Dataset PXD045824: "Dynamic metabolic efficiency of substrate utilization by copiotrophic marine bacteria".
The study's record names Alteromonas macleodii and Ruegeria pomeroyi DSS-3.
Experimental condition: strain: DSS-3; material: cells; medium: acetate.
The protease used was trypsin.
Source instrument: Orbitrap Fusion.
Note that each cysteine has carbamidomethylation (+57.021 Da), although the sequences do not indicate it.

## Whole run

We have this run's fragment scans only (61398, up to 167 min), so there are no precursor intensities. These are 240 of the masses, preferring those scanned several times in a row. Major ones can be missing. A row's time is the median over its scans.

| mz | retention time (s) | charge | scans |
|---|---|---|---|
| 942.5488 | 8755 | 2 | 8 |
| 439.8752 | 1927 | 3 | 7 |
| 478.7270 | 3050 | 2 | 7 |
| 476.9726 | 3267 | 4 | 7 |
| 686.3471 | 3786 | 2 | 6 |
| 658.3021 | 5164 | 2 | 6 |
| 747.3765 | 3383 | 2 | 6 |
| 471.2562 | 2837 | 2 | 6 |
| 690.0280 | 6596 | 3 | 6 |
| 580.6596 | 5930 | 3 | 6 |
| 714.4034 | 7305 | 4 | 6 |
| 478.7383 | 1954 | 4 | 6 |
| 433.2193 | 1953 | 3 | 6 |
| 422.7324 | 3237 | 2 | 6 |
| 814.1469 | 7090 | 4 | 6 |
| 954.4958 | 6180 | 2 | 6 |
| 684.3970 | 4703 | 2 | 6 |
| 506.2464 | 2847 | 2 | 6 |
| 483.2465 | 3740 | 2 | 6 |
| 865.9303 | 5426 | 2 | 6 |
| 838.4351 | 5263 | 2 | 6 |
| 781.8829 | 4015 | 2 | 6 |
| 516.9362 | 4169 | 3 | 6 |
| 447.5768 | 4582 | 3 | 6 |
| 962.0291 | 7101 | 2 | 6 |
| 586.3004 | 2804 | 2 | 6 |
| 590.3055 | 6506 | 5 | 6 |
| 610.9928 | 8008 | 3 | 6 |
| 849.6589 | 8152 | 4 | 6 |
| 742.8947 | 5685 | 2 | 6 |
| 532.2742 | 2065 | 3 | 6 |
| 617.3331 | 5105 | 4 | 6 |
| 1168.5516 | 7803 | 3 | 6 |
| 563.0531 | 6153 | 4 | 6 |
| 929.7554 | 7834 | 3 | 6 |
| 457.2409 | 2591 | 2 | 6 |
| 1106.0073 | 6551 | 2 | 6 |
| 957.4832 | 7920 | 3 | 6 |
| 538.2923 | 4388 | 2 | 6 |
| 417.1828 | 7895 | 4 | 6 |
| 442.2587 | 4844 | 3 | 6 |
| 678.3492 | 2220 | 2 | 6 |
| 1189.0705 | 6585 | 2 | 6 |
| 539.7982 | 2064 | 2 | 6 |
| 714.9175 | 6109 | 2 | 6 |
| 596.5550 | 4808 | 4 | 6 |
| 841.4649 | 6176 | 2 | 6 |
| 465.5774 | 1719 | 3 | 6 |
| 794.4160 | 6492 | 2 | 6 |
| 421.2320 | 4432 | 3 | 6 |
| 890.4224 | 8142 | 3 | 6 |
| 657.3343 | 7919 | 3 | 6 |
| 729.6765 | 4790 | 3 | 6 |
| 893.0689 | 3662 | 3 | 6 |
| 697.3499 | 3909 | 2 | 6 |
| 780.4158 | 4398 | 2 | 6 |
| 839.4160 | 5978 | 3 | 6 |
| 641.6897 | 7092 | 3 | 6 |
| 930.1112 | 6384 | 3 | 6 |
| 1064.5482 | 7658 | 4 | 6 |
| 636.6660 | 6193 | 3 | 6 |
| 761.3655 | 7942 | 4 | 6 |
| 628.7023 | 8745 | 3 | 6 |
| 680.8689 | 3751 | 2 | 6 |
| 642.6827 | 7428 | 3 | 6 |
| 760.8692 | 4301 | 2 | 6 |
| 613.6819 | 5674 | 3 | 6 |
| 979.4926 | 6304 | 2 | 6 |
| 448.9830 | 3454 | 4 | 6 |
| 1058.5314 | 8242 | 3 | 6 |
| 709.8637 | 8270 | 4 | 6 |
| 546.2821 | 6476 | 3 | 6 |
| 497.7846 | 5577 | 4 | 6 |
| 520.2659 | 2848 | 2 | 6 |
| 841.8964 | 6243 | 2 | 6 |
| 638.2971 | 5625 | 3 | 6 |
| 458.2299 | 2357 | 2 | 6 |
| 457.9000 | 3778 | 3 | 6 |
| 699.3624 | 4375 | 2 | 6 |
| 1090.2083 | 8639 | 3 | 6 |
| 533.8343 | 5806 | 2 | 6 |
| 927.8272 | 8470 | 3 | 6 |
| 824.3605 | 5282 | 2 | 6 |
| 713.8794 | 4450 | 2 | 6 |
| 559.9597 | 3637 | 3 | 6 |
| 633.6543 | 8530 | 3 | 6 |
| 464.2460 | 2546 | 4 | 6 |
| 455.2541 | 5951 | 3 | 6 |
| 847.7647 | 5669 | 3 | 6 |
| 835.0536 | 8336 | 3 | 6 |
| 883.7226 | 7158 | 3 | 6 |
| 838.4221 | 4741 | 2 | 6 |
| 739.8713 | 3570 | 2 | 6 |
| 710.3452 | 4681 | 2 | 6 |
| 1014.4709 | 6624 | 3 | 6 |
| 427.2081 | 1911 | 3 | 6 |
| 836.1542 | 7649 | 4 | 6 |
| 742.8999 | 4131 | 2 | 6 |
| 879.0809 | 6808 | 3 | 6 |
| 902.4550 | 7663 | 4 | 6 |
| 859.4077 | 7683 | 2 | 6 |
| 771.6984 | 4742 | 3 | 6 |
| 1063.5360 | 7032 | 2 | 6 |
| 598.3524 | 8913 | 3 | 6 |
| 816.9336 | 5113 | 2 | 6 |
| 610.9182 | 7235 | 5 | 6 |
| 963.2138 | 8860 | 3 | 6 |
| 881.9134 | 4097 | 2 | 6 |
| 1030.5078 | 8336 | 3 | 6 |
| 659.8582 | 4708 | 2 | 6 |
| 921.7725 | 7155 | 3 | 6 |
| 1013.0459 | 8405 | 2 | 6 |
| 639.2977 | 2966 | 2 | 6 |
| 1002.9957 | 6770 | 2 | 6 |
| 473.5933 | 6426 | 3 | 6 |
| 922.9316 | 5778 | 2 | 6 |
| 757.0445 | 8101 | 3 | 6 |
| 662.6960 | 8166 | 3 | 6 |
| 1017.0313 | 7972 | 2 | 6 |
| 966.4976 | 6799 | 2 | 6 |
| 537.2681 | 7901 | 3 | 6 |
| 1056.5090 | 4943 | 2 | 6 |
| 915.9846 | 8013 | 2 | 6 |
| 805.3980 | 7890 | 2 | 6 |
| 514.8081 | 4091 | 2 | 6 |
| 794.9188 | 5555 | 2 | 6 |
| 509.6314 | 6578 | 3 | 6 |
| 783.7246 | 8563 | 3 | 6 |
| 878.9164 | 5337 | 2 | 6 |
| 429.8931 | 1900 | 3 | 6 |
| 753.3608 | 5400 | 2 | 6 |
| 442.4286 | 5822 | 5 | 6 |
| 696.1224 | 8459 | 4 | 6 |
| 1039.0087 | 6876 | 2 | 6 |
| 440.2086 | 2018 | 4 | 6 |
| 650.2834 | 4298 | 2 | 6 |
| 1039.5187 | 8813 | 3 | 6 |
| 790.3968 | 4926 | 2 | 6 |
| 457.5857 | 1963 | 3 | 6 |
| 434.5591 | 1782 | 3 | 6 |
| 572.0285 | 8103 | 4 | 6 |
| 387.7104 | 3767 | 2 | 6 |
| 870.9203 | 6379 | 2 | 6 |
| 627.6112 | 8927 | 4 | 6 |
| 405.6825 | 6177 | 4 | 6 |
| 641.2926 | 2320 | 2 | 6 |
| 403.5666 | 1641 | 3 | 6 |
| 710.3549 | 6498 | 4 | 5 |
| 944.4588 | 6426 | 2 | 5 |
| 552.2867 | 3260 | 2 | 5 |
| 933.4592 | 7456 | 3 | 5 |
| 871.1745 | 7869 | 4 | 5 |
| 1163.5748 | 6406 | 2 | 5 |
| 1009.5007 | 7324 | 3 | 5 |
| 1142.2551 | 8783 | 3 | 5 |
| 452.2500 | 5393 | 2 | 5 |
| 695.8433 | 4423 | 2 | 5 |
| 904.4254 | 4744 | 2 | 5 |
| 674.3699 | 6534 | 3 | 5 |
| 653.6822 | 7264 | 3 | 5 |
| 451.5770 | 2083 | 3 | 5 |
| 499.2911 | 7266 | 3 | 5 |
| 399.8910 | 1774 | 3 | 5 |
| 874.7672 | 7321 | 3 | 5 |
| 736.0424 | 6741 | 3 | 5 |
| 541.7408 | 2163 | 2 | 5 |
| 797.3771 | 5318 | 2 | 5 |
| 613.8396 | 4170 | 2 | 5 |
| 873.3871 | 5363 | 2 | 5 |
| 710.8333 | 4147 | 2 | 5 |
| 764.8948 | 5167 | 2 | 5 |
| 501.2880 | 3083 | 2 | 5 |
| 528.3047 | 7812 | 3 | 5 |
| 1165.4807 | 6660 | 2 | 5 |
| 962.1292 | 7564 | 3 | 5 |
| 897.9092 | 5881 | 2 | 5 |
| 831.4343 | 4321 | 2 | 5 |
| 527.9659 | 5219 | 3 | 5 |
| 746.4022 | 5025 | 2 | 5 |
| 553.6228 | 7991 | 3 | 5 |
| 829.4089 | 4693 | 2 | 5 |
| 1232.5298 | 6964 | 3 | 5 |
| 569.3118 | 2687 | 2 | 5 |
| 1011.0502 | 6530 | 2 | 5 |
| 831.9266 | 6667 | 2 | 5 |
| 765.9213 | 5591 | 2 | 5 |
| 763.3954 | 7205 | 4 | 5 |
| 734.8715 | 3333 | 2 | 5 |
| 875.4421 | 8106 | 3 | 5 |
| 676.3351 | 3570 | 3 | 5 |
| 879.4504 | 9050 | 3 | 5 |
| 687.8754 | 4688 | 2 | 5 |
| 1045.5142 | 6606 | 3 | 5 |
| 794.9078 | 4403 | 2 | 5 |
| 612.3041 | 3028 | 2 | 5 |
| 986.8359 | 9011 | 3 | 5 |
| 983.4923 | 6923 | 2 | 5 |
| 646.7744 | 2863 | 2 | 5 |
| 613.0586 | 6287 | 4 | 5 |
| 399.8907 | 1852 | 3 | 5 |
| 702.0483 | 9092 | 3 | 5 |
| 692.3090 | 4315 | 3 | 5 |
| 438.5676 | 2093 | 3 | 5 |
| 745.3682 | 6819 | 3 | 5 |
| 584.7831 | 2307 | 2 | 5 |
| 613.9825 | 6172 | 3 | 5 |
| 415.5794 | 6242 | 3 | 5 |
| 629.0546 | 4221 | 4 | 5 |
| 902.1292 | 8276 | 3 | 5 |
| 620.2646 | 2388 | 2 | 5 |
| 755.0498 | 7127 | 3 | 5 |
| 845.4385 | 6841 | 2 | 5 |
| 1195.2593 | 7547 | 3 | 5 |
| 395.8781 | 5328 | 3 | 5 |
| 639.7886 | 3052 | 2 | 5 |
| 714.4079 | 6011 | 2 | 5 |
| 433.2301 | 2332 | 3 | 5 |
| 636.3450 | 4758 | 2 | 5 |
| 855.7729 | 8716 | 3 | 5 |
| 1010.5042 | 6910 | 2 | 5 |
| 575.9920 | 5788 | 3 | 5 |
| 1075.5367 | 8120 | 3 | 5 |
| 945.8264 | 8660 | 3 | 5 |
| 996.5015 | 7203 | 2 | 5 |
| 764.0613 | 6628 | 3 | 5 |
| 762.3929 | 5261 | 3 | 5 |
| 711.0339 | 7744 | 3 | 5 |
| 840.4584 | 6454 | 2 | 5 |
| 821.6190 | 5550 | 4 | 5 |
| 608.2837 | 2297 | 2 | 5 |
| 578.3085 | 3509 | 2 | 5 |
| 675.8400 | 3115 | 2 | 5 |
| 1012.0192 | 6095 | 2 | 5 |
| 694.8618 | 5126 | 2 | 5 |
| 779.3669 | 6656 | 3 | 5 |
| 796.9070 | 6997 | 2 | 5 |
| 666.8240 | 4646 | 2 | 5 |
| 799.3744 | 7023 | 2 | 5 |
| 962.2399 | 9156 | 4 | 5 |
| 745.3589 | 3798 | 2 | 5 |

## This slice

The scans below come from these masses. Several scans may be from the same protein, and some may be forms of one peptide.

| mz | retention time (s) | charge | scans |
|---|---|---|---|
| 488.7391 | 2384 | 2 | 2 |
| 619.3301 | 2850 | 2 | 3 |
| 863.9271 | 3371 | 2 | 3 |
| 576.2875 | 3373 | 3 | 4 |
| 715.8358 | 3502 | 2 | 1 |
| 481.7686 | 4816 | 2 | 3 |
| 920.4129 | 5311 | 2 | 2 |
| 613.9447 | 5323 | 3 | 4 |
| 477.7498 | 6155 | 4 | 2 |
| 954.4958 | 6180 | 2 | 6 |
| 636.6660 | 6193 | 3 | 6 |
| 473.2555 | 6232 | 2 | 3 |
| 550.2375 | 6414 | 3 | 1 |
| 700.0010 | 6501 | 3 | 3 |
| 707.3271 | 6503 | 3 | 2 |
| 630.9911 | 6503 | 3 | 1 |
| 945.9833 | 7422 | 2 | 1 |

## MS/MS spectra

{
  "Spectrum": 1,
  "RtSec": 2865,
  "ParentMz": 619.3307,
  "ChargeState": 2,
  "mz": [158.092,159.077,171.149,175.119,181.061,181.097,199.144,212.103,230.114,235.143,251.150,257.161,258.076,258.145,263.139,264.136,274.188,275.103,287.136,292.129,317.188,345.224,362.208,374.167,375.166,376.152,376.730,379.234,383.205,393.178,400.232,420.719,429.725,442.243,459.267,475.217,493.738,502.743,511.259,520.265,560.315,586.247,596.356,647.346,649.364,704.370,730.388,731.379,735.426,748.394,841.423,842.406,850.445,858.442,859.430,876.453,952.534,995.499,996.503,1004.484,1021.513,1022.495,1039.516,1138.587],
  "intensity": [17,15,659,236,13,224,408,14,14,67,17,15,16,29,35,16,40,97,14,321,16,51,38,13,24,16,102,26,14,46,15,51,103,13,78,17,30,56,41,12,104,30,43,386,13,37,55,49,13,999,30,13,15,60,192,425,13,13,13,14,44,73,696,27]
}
Fragment ions:
ion	m/z
y(7)	748.39
y(9)	1039.52
a(2)	171.15
y(8)	876.45
b(2)	199.14
y(6)	647.35
internal YQ	292.13
y(1)	175.12
y(8)-NH3	859.43
y(5)	560.32
y(8)-H2O^2+	429.73
y(4)	459.27
y(9)-NH3	1022.50
internal VY-CO	235.14
y(8)-H2O	858.44
y(7)-H2O	730.39
y(3)	345.22
internal YQT	393.18
y(9)-H2O	1021.51
y(9)-H2O^2+	511.26
y(2)	274.19
b(3)	362.21
internal VY	263.14
y(10)	1138.59
internal YQT-H2O	375.17
y(1)-NH3	158.09
internal YQ-CO	264.14
y(2)-NH3	257.16
internal TNA	287.14
internal QT-H2O	212.10
internal QT	230.11
y(4)-NH3	442.24
internal STNA	374.17
y(9)^2+	520.27
Match: VVYQTSTNAVR
Conf.: secure

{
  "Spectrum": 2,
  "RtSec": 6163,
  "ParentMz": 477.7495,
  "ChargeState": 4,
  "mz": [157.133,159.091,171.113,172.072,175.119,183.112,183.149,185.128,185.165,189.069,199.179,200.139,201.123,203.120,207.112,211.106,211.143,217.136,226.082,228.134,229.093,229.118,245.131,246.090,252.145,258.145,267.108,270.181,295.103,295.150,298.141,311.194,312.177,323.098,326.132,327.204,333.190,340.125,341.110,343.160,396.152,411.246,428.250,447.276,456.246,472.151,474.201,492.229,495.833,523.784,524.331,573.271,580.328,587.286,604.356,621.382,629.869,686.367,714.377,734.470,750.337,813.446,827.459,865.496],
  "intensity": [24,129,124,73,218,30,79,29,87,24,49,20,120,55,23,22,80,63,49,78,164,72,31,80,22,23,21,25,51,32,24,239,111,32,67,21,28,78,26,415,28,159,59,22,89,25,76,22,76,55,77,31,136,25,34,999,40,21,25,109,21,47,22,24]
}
Fragment ions:
ion	m/z
y(5)	621.38
b(3)	343.16
y(5)^2+	311.19
y(1)	175.12
internal NGG	229.09
y(3)	411.25
internal DI-CO	201.12
y(2)	312.18
y(6)	734.47
b(4)	456.25
internal IP	211.14
internal GGM	246.09
internal IP-CO	183.15
b(2)	228.13
y(4)	524.33
internal NDIM	474.20
internal NG	172.07
internal DI	229.12
b(3)-NH3	326.13
internal IM-CO	217.14
a(4)	428.25
y(5)-NH3	604.36
y(2)-NH3	295.15
internal IM	245.13
b(5)	587.29
internal GM	189.07
y(7)	865.50
b(2)-NH3	211.11
a(2)	200.14
Match: LNDIMVENGGMIPLVHR
Conf.: secure

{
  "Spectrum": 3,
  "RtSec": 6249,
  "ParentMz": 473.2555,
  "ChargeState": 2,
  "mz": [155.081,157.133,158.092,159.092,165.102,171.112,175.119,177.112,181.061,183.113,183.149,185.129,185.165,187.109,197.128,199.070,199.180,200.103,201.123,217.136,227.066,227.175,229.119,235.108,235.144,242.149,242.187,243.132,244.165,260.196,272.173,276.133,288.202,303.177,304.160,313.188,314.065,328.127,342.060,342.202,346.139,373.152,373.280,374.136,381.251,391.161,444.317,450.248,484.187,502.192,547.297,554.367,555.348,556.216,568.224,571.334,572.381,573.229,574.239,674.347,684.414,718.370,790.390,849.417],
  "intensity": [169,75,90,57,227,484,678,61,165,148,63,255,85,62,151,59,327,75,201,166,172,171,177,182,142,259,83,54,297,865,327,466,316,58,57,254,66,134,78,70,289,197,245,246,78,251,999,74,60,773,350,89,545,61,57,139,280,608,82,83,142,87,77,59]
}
Fragment ions:
ion	m/z
y(4)	444.32
y(2)	260.20
b(4)	502.19
b(5)	573.23
y(5)-NH3	555.35
a(3)	346.14
y(5)	572.38
internal QAL	313.19
internal DFQ	391.16
b(3)	374.14
y(3)	373.28
b(2)	227.07
y(2)-H2O	242.19
b(4)-H2O	484.19
a(2)	199.07
Match: [Gln->pyro-Glu]-QDFQALIK
Conf.: secure

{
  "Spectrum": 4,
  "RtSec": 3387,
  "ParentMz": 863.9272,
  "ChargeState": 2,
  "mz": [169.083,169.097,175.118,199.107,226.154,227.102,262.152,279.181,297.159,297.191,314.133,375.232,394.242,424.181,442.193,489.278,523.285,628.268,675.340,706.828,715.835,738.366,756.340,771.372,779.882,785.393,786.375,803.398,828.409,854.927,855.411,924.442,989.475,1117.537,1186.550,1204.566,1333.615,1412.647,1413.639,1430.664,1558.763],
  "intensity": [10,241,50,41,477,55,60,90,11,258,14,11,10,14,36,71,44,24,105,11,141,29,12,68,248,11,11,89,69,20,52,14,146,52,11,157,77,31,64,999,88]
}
Fragment ions:
ion	m/z
y(12)	1430.66
internal PK	226.15
b(3)	297.19
y(13)^2+	779.88
b(2)	169.10
y(10)	1204.57
y(8)	989.48
y(12)^2+	715.84
y(6)	675.34
b(3)-H2O	279.18
y(7)	803.40
y(13)	1558.76
y(11)	1333.62
y(4)	489.28
y(14)^2+	828.41
y(13)-NH3^2+	771.37
y(12)-NH3	1413.64
y(2)	262.15
internal PE	227.10
y(9)	1117.54
prec-NH3^2+	855.41
y(1)	175.12
b(5)	523.29
internal PE-CO	199.11
internal PESQ	442.19
y(12)-H2O	1412.65
internal PESQW	628.27
prec-H2O^2+	854.93
internal PES	314.13
y(12)-H2O^2+	706.83
y(7)-H2O	785.39
y(7)-NH3	786.38
y(3)	375.23
y(10)-H2O	1186.55
b(4)	394.24
Match: APKPESQWQGENISR
Conf.: secure

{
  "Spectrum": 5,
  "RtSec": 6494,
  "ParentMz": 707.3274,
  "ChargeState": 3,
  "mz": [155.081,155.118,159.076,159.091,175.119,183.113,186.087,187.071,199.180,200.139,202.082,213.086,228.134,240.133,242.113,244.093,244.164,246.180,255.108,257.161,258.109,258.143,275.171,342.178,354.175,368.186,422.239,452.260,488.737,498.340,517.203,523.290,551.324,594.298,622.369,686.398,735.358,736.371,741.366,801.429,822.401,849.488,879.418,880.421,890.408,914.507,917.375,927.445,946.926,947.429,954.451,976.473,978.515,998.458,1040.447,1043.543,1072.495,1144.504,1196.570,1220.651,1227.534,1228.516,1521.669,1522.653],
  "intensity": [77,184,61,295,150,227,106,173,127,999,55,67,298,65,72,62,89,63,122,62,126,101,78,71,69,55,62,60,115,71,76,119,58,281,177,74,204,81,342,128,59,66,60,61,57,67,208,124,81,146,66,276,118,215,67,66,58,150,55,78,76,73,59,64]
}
Fragment ions:
ion	m/z
a(2)	200.14
b(2)	228.13
y(9)	976.47
y(6)	735.36
b(11)	1144.50
y(18)^2+ isotope	947.43
y(4)	523.29
y(9)^2+	488.74
y(2)-NH3	258.14
y(18)^2+	946.93
y(2)	275.17
y(12)	1227.53
internal PGS	242.11
b(3)	342.18
y(3)	422.24
y(2)-H2O	257.16
y(8) isotope	880.42
y(8)	879.42
y(14)	1521.67
y(7)	822.40
y(6)^2+	368.19
Match: NINASVFFGGDPGSPDTFQK and a sodium ion in place of a proton (+21.982 Da), position not fixed by the fragments
Conf.: probable

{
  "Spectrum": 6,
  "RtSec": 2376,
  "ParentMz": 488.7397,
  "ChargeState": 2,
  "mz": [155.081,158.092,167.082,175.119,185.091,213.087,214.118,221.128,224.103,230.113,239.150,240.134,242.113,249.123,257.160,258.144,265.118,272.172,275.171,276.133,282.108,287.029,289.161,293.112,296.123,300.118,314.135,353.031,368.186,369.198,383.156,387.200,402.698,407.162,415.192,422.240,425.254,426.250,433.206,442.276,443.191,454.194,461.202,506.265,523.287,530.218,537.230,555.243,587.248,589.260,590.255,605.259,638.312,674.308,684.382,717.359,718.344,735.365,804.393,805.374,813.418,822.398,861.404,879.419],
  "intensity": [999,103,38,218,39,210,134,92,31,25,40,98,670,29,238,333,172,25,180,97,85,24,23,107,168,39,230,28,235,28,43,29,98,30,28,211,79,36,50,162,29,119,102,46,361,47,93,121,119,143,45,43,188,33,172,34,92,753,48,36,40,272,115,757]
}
Against scan 5, this peptide measures about 1143.50 Da lighter. Recurring here: that scan's y(2), y(3), y(4), y(6), y(6)^2+, y(7) and y(8).
Fragment ions:
ion	m/z
b(2)	155.08
y(8)	879.42
y(6)	735.37
b(3)	242.11
y(4)	523.29
y(2)-NH3	258.14
y(7)	822.40
y(2)-H2O	257.16
y(6)^2+	368.19
internal PDT	314.14
y(3)	422.24
internal PD	213.09
y(5)	638.31
y(2)	275.17
internal PDT-H2O	296.12
internal PDTFQ	589.26
a(3)	214.12
b(6)	555.24
b(5)	454.19
y(8)-H2O	861.40
internal PDTF	461.20
y(7)-H2O^2+	402.70
internal FQ	276.13
b(6)-H2O	537.23
internal TF-CO	221.13
y(6)-NH3	718.34
internal SPD-H2O	282.11
y(7)-H2O	804.39
y(4)-NH3	506.27
internal SP	185.09
internal SPD	300.12
internal SP-H2O	167.08
y(7)-NH3	805.37
y(6)-H2O	717.36
b(3)-H2O	224.10
internal TF	249.12
Match: PGSPDTFQK
Conf.: secure

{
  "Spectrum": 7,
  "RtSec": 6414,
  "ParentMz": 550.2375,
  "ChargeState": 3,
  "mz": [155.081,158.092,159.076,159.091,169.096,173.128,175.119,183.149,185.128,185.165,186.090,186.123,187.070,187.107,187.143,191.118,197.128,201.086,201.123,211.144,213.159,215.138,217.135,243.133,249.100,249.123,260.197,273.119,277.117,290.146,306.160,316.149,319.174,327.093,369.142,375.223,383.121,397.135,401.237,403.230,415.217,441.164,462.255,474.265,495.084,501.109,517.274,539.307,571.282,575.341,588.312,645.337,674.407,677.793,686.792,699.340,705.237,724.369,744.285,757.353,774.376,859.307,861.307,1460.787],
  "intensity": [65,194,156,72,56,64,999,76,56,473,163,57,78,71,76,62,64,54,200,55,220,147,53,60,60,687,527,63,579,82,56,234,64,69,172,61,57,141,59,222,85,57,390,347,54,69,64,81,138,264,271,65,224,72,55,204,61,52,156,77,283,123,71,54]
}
Fragment ions: nothing assigned
Match: no confident match

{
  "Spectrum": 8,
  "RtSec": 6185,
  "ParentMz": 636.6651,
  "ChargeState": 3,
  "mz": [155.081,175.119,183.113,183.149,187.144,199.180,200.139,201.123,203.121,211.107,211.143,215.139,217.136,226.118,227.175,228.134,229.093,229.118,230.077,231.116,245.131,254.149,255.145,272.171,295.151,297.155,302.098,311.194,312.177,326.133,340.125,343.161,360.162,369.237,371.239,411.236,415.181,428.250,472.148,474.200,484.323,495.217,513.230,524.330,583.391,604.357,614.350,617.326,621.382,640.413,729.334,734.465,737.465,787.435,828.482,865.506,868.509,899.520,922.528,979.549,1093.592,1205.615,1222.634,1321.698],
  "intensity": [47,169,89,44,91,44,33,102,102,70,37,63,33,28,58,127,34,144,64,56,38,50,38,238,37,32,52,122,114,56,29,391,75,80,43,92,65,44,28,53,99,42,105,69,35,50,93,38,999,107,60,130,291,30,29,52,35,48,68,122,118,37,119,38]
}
The same neutral mass as scan 2, in a different charge state and at about the same time. Recurring here: scan 2's b(3), y(1), y(2), y(4), y(5), y(5)^2+, y(6) and y(7).
Fragment ions:
ion	m/z
y(5)	621.38
b(3)	343.16
y(1)	175.12
y(6)	734.47
b(2)	228.13
y(5)^2+	311.19
y(9)	979.55
y(11)	1222.63
y(10)	1093.59
y(2)	312.18
internal MV-CO	203.12
b(2)-NH3	211.11
y(4)	524.33
y(8)	922.53
internal ND	230.08
b(3)-NH3	326.13
internal MV	231.12
internal NDIM	474.20
y(7)	865.51
y(5)-NH3	604.36
internal IP-CO	183.15
internal IM	245.13
y(12)	1321.70
y(2)-NH3	295.15
internal IP	211.14
y(11)-NH3	1205.62
internal NGG	229.09
internal IM-CO	217.14
a(2)	200.14
Match: LNDIMVENGGMIPLVHR
Conf.: secure
Likely interfering peptide: IDADLPAGATDMPGVIVPR (3+), giving b(2) 229.12, y(2) 272.17, y(3) 371.24, b(4) 415.18, y(4) 484.32, y(5) 583.39, y(6) 640.41, y(7) 737.47, y(8) 868.51

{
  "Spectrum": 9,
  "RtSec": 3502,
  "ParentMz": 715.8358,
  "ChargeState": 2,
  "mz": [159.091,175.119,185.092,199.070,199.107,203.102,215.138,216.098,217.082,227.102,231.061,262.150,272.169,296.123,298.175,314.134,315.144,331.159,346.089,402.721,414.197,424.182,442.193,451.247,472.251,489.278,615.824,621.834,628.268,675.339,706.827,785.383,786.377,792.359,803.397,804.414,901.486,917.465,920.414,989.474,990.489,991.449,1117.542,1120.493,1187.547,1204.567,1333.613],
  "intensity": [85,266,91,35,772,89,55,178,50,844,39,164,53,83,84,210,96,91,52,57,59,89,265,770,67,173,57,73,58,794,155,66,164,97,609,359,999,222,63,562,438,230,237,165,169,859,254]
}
Against scan 4, this peptide measures about 296.18 Da lighter. Shared peaks include scan 4's y(2), y(4), y(6), y(7), y(8), y(9), y(10) and y(11). Moved by the same mass: scan 4's b(5) to 227.10 (b(2) here).
Fragment ions:
ion	m/z
y(10)	1204.57
b(2)	227.10
y(6)	675.34
a(2)	199.11
y(7)	803.40
y(8)	989.47
y(1)	175.12
b(4)	442.19
y(11)	1333.61
y(9)	1117.54
b(3)	314.13
internal SQ	216.10
y(4)	489.28
y(10)-NH3	1187.55
y(2)	262.15
y(7)-NH3	786.38
prec-H2O^2+	706.83
internal QW	315.14
b(4)-H2O	424.18
immonium W	159.09
b(3)-H2O	296.12
y(4)-NH3	472.25
y(7)-H2O	785.38
a(4)	414.20
b(5)	628.27
internal ES	217.08
internal ES-H2O	199.07
Match: PESQWQGENISR
Conf.: secure

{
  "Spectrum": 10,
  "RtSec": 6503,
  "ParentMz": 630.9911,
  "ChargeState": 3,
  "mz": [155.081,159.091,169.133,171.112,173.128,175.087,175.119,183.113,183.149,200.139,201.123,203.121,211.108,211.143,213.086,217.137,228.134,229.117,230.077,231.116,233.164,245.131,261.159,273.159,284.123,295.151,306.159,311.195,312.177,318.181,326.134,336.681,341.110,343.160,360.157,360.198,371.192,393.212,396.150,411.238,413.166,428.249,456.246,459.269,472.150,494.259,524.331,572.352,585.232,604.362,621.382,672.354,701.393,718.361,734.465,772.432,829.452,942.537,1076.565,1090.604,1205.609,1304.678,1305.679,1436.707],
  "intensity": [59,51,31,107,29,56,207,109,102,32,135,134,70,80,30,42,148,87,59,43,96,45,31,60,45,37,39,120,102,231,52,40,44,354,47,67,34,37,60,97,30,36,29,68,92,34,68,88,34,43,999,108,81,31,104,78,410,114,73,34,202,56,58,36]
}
Relative to scan 2, the neutral mass is about 17.02 Da lighter. The peaks in common include scan 2's b(3), b(4), y(1), y(2), y(4), y(5), y(5)^2+ and y(6).
Fragment ions:
ion	m/z
y(5)	621.38
b(3)	343.16
y(1)	175.12
y(11)	1205.61
b(2)	228.13
internal DI-CO	201.12
internal MV-CO	203.12
y(5)^2+	311.20
y(6)	734.47
y(2)	312.18
internal IP-CO	183.15
internal DI	229.12
internal IP	211.14
y(10)	1076.57
b(2)-NH3	211.11
y(4)	524.33
internal ND	230.08
y(12) isotope	1305.68
y(12)	1304.68
b(3)-NH3	326.13
internal DIM	360.16
internal IM	245.13
internal EN[Ammonia-loss]GG	341.11
internal MV	231.12
internal IM-CO	217.14
y(2)-NH3	295.15
a(4)	428.25
a(2)	200.14
y(13)^2+	718.36
b(4)	456.25
Match: LNDIMVEN[Ammonia-loss]GGMIPLVHR
Conf.: favoured

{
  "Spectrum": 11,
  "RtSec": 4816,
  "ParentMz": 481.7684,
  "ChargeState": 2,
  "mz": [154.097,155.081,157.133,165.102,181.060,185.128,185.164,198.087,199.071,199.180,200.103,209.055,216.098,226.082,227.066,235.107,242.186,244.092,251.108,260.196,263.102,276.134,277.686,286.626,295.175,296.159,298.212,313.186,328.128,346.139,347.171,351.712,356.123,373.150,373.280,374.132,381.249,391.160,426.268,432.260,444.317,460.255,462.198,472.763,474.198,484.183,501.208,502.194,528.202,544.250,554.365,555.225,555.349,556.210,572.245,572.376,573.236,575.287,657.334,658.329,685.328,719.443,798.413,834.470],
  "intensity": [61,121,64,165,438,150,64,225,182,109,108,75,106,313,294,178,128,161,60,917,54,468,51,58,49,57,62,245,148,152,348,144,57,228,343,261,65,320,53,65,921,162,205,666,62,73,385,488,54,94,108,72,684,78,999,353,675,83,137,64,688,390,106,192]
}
Against scan 3, the neutral mass is about 17.03 Da heavier. The peaks in common include that scan's y(2), y(3), y(4) and y(5). Shifted by that mass: that scan's b(2) to 244.09, b(3) to 391.16.
Fragment ions:
ion	m/z
b(5)-H2O	572.25
y(4)	444.32
y(2)	260.20
b(6)-H2O	685.33
y(5)-NH3	555.35
prec-H2O^2+	472.76
b(4)-NH3	502.19
internal FQ	276.13
y(6)	719.44
b(4)-H2O	501.21
y(5)	572.38
internal FQA	347.17
y(3)	373.28
b(3)	391.16
b(2)-H2O	226.08
b(2)-NH3	227.07
b(3)-NH3	374.13
internal QAL	313.19
b(3)-H2O	373.15
internal DFQA	462.20
y(7)	834.47
internal DF-CO	235.11
internal FQAL	460.26
b(2)	244.09
internal AL	185.13
y(6)-NH3^2+	351.71
y(2)-H2O	242.19
internal QA	200.10
a(2)	216.10
b(7)-H2O	798.41
internal AL-CO	157.13
internal ALI	298.21
internal DF	263.10
internal QALI	426.27
Match: QDFQALIK
Conf.: secure

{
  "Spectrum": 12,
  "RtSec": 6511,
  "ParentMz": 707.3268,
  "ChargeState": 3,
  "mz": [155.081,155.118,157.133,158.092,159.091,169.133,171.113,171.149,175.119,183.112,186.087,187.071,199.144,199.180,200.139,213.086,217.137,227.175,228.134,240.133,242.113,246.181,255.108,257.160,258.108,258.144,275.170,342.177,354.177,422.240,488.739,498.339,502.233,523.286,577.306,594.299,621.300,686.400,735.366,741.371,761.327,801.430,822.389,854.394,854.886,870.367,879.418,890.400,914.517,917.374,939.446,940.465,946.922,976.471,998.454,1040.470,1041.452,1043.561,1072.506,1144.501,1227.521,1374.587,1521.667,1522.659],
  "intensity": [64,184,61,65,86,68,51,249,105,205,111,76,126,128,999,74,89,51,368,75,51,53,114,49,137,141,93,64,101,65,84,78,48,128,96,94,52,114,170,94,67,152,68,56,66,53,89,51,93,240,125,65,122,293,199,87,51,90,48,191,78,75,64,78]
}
Same precursor as scan 5 and at about the same time. Shared peaks include that scan's y(4), y(6), y(8), y(9), y(9)^2+, y(12), y(14) and y(18)^2+.
Fragment ions:
ion	m/z
a(2)	200.14
b(2)	228.13
y(9)	976.47
b(11)	1144.50
y(6)	735.37
y(2)-NH3	258.14
y(4)	523.29
y(18)^2+	946.92
internal NA	186.09
y(2)	275.17
y(8)	879.42
y(9)^2+	488.74
y(12)	1227.52
y(14) isotope	1522.66
y(13)	1374.59
internal PD	213.09
y(14)^2+	761.33
internal NA-CO	158.09
y(3)	422.24
internal PG	155.08
y(14)	1521.67
b(3)	342.18
internal PGS	242.11
y(2)-H2O	257.16
Match: NINASVFFGGDPGSPDTFQK and a sodium ion in place of a proton (+21.982 Da), position not fixed by the fragments
Conf.: probable

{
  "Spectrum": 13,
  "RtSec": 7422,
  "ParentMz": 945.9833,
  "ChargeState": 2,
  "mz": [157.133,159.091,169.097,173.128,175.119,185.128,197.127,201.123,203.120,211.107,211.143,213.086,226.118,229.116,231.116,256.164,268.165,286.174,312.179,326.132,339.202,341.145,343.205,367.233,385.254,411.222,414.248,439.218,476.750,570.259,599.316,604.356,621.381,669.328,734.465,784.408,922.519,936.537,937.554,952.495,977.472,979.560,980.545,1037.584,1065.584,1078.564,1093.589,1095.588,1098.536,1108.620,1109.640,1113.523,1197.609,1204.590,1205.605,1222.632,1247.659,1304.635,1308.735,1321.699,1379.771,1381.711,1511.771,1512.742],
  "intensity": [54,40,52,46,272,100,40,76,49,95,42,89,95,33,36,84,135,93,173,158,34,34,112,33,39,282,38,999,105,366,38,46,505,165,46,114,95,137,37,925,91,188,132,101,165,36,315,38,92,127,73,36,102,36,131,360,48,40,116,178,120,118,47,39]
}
Against scan 2, this peptide measures about 17.02 Da lighter. The peaks in common include scan 2's y(1), y(2), y(5) and y(6). Shifted by that mass: scan 2's b(4) to 439.22, b(5) to 570.26.
Fragment ions:
ion	m/z
b(4)	439.22
y(5)	621.38
b(5)	570.26
y(11)	1222.63
y(10)	1093.59
a(4)	411.22
y(1)	175.12
y(12)	1321.70
y(2)	312.18
b(6)	669.33
b(3)	326.13
y(11)-NH3	1205.61
y(8)	922.52
b(2)	211.11
internal DI-CO	201.12
internal MV-CO	203.12
y(6)	734.47
y(5)-NH3	604.36
internal IP	211.14
internal MV	231.12
internal DI	229.12
Match: LN[Ammonia-loss]DIMVENGGMIPLVHR
Conf.: favoured

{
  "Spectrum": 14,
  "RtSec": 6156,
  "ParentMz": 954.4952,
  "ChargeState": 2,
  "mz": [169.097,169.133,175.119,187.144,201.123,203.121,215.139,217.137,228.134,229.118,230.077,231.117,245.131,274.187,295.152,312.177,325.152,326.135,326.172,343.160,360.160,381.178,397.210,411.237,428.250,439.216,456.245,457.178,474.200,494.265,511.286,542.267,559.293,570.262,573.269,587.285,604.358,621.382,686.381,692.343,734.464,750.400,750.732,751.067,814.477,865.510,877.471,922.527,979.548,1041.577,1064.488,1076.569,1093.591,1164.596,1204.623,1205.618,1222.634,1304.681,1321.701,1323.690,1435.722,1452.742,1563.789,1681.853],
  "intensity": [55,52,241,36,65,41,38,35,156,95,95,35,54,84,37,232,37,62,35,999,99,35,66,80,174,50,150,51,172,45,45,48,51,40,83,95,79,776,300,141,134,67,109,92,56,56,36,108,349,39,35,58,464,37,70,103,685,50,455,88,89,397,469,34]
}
Same neutral mass as scan 8, in a different charge state and at about the same time. Shared peaks include that scan's y(5), y(6), y(7), y(8), y(9), y(10), y(11) and y(12).
Fragment ions:
ion	m/z
b(3)	343.16
y(5)	621.38
y(11)	1222.63
y(10)	1093.59
y(12)	1321.70
y(13)	1452.74
y(9)	979.55
y(1)	175.12
y(2)	312.18
a(4)	428.25
internal NDIM	474.20
b(2)	228.13
b(4)	456.25
y(6)	734.46
y(8)	922.53
y(11)-NH3	1205.62
internal DIM	360.16
internal ND	230.08
internal DI	229.12
b(5)	587.29
y(13)-NH3	1435.72
y(5)-NH3	604.36
y(11)-H2O	1204.62
internal DI-CO	201.12
b(3)-NH3	326.14
y(10)-NH3	1076.57
y(7)	865.51
internal IM	245.13
a(5)	559.29
b(4)-NH3	439.22
y(12)-NH3	1304.68
internal MV-CO	203.12
b(5)-NH3	570.26
y(2)-NH3	295.15
b(3)-H2O	325.15
internal MV	231.12
internal IM-CO	217.14
Match: LNDIMVENGGMIPLVHR
Conf.: secure

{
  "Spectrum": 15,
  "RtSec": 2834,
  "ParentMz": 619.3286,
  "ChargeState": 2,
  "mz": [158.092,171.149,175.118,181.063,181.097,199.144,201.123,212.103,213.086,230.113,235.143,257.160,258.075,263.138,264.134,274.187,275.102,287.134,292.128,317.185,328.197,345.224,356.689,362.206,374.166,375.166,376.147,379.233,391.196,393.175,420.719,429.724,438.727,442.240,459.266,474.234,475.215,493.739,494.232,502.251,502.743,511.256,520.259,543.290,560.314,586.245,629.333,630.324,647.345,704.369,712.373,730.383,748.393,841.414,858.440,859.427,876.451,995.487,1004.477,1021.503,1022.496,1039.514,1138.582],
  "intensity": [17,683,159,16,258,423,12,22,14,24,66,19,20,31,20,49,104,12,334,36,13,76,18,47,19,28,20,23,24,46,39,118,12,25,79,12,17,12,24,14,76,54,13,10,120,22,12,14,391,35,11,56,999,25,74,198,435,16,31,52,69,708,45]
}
The same precursor as scan 1. The peaks in common include scan 1's y(4), y(5), y(6), y(7), y(8), y(9), y(9)^2+ and y(10).
Fragment ions:
ion	m/z
y(7)	748.39
y(9)	1039.51
a(2)	171.15
y(8)	876.45
b(2)	199.14
y(6)	647.35
internal YQ	292.13
y(8)-NH3	859.43
y(1)	175.12
y(5)	560.31
y(8)-H2O^2+	429.72
y(4)	459.27
y(3)	345.22
y(8)-H2O	858.44
y(9)-NH3	1022.50
internal VY-CO	235.14
y(7)-H2O	730.38
y(9)-H2O^2+	511.26
y(9)-H2O	1021.50
y(2)	274.19
b(3)	362.21
internal YQT	393.18
y(10)	1138.58
internal VY	263.14
internal YQT-H2O	375.17
y(4)-NH3	442.24
internal QT	230.11
internal VYQ	391.20
internal QT-H2O	212.10
internal YQ-CO	264.13
internal STNA	374.17
y(2)-NH3	257.16
y(1)-NH3	158.09
y(6)-NH3	630.32
y(9)^2+	520.26
y(3)-NH3	328.20
internal TNA	287.13
y(8)^2+	438.73
y(6)-H2O	629.33
y(5)-NH3	543.29
Match: VVYQTSTNAVR
Conf.: secure

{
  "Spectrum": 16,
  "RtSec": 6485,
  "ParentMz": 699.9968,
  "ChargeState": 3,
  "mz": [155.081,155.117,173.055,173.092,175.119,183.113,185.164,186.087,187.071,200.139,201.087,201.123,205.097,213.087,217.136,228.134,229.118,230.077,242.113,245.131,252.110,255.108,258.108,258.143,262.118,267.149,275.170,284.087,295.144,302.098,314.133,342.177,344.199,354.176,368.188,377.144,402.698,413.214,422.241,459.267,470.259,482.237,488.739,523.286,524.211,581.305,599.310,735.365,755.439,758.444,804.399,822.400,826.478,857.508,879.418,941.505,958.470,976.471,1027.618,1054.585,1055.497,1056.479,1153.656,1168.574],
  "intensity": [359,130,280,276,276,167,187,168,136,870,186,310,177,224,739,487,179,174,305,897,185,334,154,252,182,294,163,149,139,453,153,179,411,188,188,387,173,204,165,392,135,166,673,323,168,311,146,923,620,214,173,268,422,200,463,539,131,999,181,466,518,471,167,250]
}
Relative to scan 12, the neutral mass is about 21.99 Da lighter. Shared peaks include that scan's b(3), y(2), y(3), y(4), y(6), y(8), y(9) and y(9)^2+.
Fragment ions:
ion	m/z
y(9)	976.47
y(6)	735.37
a(2)	200.14
y(9)^2+	488.74
b(2)	228.13
y(8)	879.42
internal FGGD	377.14
y(4)	523.29
b(6)-H2O	581.31
internal PGS	242.11
y(7)	822.40
y(2)-NH3	258.14
b(4)	413.21
y(6)^2+	368.19
internal FGG	262.12
b(3)	342.18
internal GGD	230.08
y(7)-H2O^2+	402.70
b(5)-H2O	482.24
y(3)	422.24
y(2)	275.17
internal PDT	314.13
b(6)	599.31
y(9)-H2O	958.47
Match: NINASVFFGGDPGSPDTFQK
Conf.: secure

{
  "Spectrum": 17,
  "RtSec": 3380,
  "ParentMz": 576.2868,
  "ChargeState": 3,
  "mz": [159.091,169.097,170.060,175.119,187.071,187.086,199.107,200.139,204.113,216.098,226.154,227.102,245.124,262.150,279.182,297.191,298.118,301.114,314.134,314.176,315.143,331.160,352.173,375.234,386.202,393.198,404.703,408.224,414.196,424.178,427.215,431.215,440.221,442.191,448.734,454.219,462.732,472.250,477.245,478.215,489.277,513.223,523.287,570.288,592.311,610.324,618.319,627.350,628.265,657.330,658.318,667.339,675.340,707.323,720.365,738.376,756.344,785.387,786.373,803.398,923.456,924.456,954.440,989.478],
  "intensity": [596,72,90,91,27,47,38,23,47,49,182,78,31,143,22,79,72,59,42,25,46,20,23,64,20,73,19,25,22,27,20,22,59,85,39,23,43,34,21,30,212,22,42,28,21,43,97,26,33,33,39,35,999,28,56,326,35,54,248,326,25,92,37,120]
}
Same neutral mass as scan 4, at another charge and at about the same time. Shared peaks include that scan's b(5), y(1), y(2), y(3), y(4), y(6), y(7) and y(8).
Fragment ions:
ion	m/z
y(6)	675.34
immonium W	159.09
y(7)	803.40
b(7)	738.38
y(7)-NH3	786.37
y(4)	489.28
internal PK	226.15
y(2)	262.15
y(8)	989.48
y(5)	618.32
b(8)	924.46
y(1)	175.12
internal PESQ	442.19
b(3)	297.19
internal PE	227.10
y(7)-H2O^2+	393.20
b(2)	169.10
y(3)	375.23
internal GEN	301.11
b(7)-H2O	720.37
y(7)-H2O	785.39
internal SQ	216.10
internal QW	315.14
b(6)	610.32
b(8)^2+	462.73
internal PES	314.13
b(5)	523.29
y(6)-NH3	658.32
internal PE-CO	199.11
internal PKPESQ	667.34
y(4)-NH3	472.25
y(6)-H2O	657.33
y(2)-NH3	245.12
prec-H2O^3+	570.29
y(12)-NH3^2+	707.32
internal GE	187.07
b(8)-NH3^2+	454.22
internal GENI	414.20
b(3)-H2O	279.18
b(6)-H2O	592.31
Match: APKPESQWQGENISR
Conf.: secure

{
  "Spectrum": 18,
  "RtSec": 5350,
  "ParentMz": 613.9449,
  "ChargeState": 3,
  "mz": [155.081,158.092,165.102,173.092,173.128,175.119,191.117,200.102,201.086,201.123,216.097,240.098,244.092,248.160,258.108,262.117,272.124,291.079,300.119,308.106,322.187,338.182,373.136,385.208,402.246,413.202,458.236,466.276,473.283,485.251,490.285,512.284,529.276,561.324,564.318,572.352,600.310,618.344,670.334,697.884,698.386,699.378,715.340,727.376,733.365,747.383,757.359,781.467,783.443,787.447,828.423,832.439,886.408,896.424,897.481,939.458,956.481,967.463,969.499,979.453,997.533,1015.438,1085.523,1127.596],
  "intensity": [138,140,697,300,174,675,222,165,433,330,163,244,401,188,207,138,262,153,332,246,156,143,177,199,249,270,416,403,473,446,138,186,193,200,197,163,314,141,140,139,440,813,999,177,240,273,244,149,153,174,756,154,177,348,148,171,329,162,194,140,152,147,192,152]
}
Fragment ions:
ion	m/z
y(6)	698.39
b(2)	308.11
y(5)	561.32
y(2)	248.16
y(9)	997.53
y(4)	490.29
Match: FCNEEYDALHAELTK
Conf.: probable

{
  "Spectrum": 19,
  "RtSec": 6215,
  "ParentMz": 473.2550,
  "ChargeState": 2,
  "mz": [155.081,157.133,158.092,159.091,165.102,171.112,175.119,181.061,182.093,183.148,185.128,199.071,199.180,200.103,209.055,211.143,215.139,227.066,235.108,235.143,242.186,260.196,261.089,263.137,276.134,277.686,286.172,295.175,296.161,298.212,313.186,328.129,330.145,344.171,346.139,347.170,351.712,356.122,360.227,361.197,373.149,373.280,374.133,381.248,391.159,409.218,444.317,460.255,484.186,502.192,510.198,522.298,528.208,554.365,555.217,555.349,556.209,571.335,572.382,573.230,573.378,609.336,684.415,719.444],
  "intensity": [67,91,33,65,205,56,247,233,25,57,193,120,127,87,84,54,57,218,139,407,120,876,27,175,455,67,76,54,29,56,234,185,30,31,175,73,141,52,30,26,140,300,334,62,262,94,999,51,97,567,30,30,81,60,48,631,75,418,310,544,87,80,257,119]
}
The same precursor as scan 3. The peaks in common include that scan's b(2), b(3), b(4), b(5), y(2), y(3) and y(4).
Fragment ions:
ion	m/z
y(4)	444.32
y(2)	260.20
y(5)-NH3	555.35
b(4)	502.19
b(5)	573.23
internal FQ	276.13
b(3)	374.13
y(3)	373.28
internal DFQ	391.16
internal QAL	313.19
b(2)	227.07
internal AL	185.13
a(3)	346.14
y(6)-NH3^2+	351.71
y(2)-H2O	242.19
a(2)	199.07
y(6)	719.44
b(4)-H2O	484.19
internal AL-CO	157.13
internal QA	200.10
b(2)-H2O	209.06
internal FQA	347.17
internal ALI	298.21
b(3)-H2O	356.12
internal FQAL	460.26
b(5)-H2O	555.22
y(6)^2+	360.23
Match: [Gln->pyro-Glu]-QDFQALIK
Conf.: secure

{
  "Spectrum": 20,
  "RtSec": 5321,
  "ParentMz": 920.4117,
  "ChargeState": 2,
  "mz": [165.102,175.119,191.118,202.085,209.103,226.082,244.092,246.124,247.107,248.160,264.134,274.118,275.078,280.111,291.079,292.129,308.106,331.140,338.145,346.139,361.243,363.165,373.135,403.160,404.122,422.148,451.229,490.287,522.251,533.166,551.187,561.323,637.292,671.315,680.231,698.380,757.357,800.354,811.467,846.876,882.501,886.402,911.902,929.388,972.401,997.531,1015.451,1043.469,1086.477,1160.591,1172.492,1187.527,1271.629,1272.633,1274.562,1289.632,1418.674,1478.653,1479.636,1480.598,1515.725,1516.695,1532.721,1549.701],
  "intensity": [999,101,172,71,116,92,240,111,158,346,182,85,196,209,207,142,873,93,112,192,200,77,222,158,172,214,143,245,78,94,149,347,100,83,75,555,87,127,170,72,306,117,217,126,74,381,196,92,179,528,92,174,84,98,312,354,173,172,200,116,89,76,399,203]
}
The same neutral mass as scan 18, in a different charge state and at about the same time. Recurring here: scan 18's b(2), y(2), y(4), y(5), y(6) and y(9).
Fragment ions:
ion	m/z
b(2)	308.11
y(6)	698.38
y(10)	1160.59
y(13)	1532.72
y(9)	997.53
y(11)	1289.63
y(5)	561.32
y(2)	248.16
y(8)	882.50
y(4)	490.29
internal NE	244.09
internal NEE	373.14
prec-NH3^2+	911.90
b(3)	422.15
a(2)	280.11
y(3)	361.24
internal CN	275.08
y(12)	1418.67
internal CNE	404.12
y(7)	811.47
b(4)	551.19
internal LHAE	451.23
internal HA	209.10
internal HAE	338.15
y(11)-H2O isotope	1272.63
internal CNEE	533.17
internal NE-H2O	226.08
y(11)-H2O	1271.63
b(5)	680.23
y(14)^2+	846.88
Match: FCNEEYDALHAELTK
Conf.: secure
Likely interfering peptide: QYAGFSTAEESNAFYR (2+), giving y(1) 175.12, b(2) 292.13, b(3) 363.17, y(6) 757.36, y(7) 886.40, y(8) 1015.45, y(9) 1086.48, y(10) 1187.53, y(11) 1274.56, y(13) 1478.65

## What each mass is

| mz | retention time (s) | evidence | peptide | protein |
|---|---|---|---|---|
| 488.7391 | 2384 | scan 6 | PGSPDTFQK | Peptide/opine/nickel uptake family ABC transporter, periplasmic substrate-binding protein (Q5LPN4) |
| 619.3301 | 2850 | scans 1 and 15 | VVYQTSTNAVR | Peptide/opine/nickel uptake family ABC transporter, periplasmic substrate-binding protein (Q5LPN4) |
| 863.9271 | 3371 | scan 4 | APKPESQWQGENISR | Peptide/opine/nickel uptake family ABC transporter, periplasmic substrate-binding protein (Q5LPN4) |
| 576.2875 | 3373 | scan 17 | APKPESQWQGENISR | Peptide/opine/nickel uptake family ABC transporter, periplasmic substrate-binding protein (Q5LPN4) |
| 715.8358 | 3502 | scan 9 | PESQWQGENISR | Peptide/opine/nickel uptake family ABC transporter, periplasmic substrate-binding protein (Q5LPN4) |
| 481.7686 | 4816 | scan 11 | QDFQALIK | Peptide/opine/nickel uptake family ABC transporter, periplasmic substrate-binding protein (Q5LPN4) |
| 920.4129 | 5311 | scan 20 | FCNEEYDALHAELTK | Peptide/opine/nickel uptake family ABC transporter, periplasmic substrate-binding protein (Q5LPN4) |
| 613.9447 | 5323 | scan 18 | FCNEEYDALHAELTK | Peptide/opine/nickel uptake family ABC transporter, periplasmic substrate-binding protein (Q5LPN4) |
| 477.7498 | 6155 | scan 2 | LNDIMVENGGMIPLVHR | Peptide/opine/nickel uptake family ABC transporter, periplasmic substrate-binding protein (Q5LPN4) |
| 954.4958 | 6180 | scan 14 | LNDIMVENGGMIPLVHR | Peptide/opine/nickel uptake family ABC transporter, periplasmic substrate-binding protein (Q5LPN4) |
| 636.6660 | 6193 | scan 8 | LNDIMVENGGMIPLVHR | Peptide/opine/nickel uptake family ABC transporter, periplasmic substrate-binding protein (Q5LPN4) |
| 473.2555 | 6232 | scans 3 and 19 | [Gln->pyro-Glu]-QDFQALIK | Peptide/opine/nickel uptake family ABC transporter, periplasmic substrate-binding protein (Q5LPN4) |
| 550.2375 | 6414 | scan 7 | unlabelled | - |
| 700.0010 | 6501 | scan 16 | NINASVFFGGDPGSPDTFQK | Peptide/opine/nickel uptake family ABC transporter, periplasmic substrate-binding protein (Q5LPN4) |
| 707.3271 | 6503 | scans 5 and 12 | NINASVFFGGDPGSPDTFQK with a sodium ion in place of a proton (+21.982 Da); the site is not settled | Peptide/opine/nickel uptake family ABC transporter, periplasmic substrate-binding protein (Q5LPN4) |
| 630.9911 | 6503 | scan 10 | LNDIMVEN[Ammonia-loss]GGMIPLVHR (uncertain) | Peptide/opine/nickel uptake family ABC transporter, periplasmic substrate-binding protein (Q5LPN4), if the peptide is right |
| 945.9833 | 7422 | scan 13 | LN[Ammonia-loss]DIMVENGGMIPLVHR (uncertain) | Peptide/opine/nickel uptake family ABC transporter, periplasmic substrate-binding protein (Q5LPN4), if the peptide is right |

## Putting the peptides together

- Scans 1, 2, 3, 4, 5, 6, 8, 9, 11, 12, 14, 15, 16, 17, 18, 19 and 20: 8 peptides of Peptide/opine/nickel uptake family ABC transporter, periplasmic substrate-binding protein (SPO2814, Q5LPN4). These scans cover residues 402-420, 434-453, 482-511 and 525-541 of its 573 residues. Scans 10 and 13 may belong here too.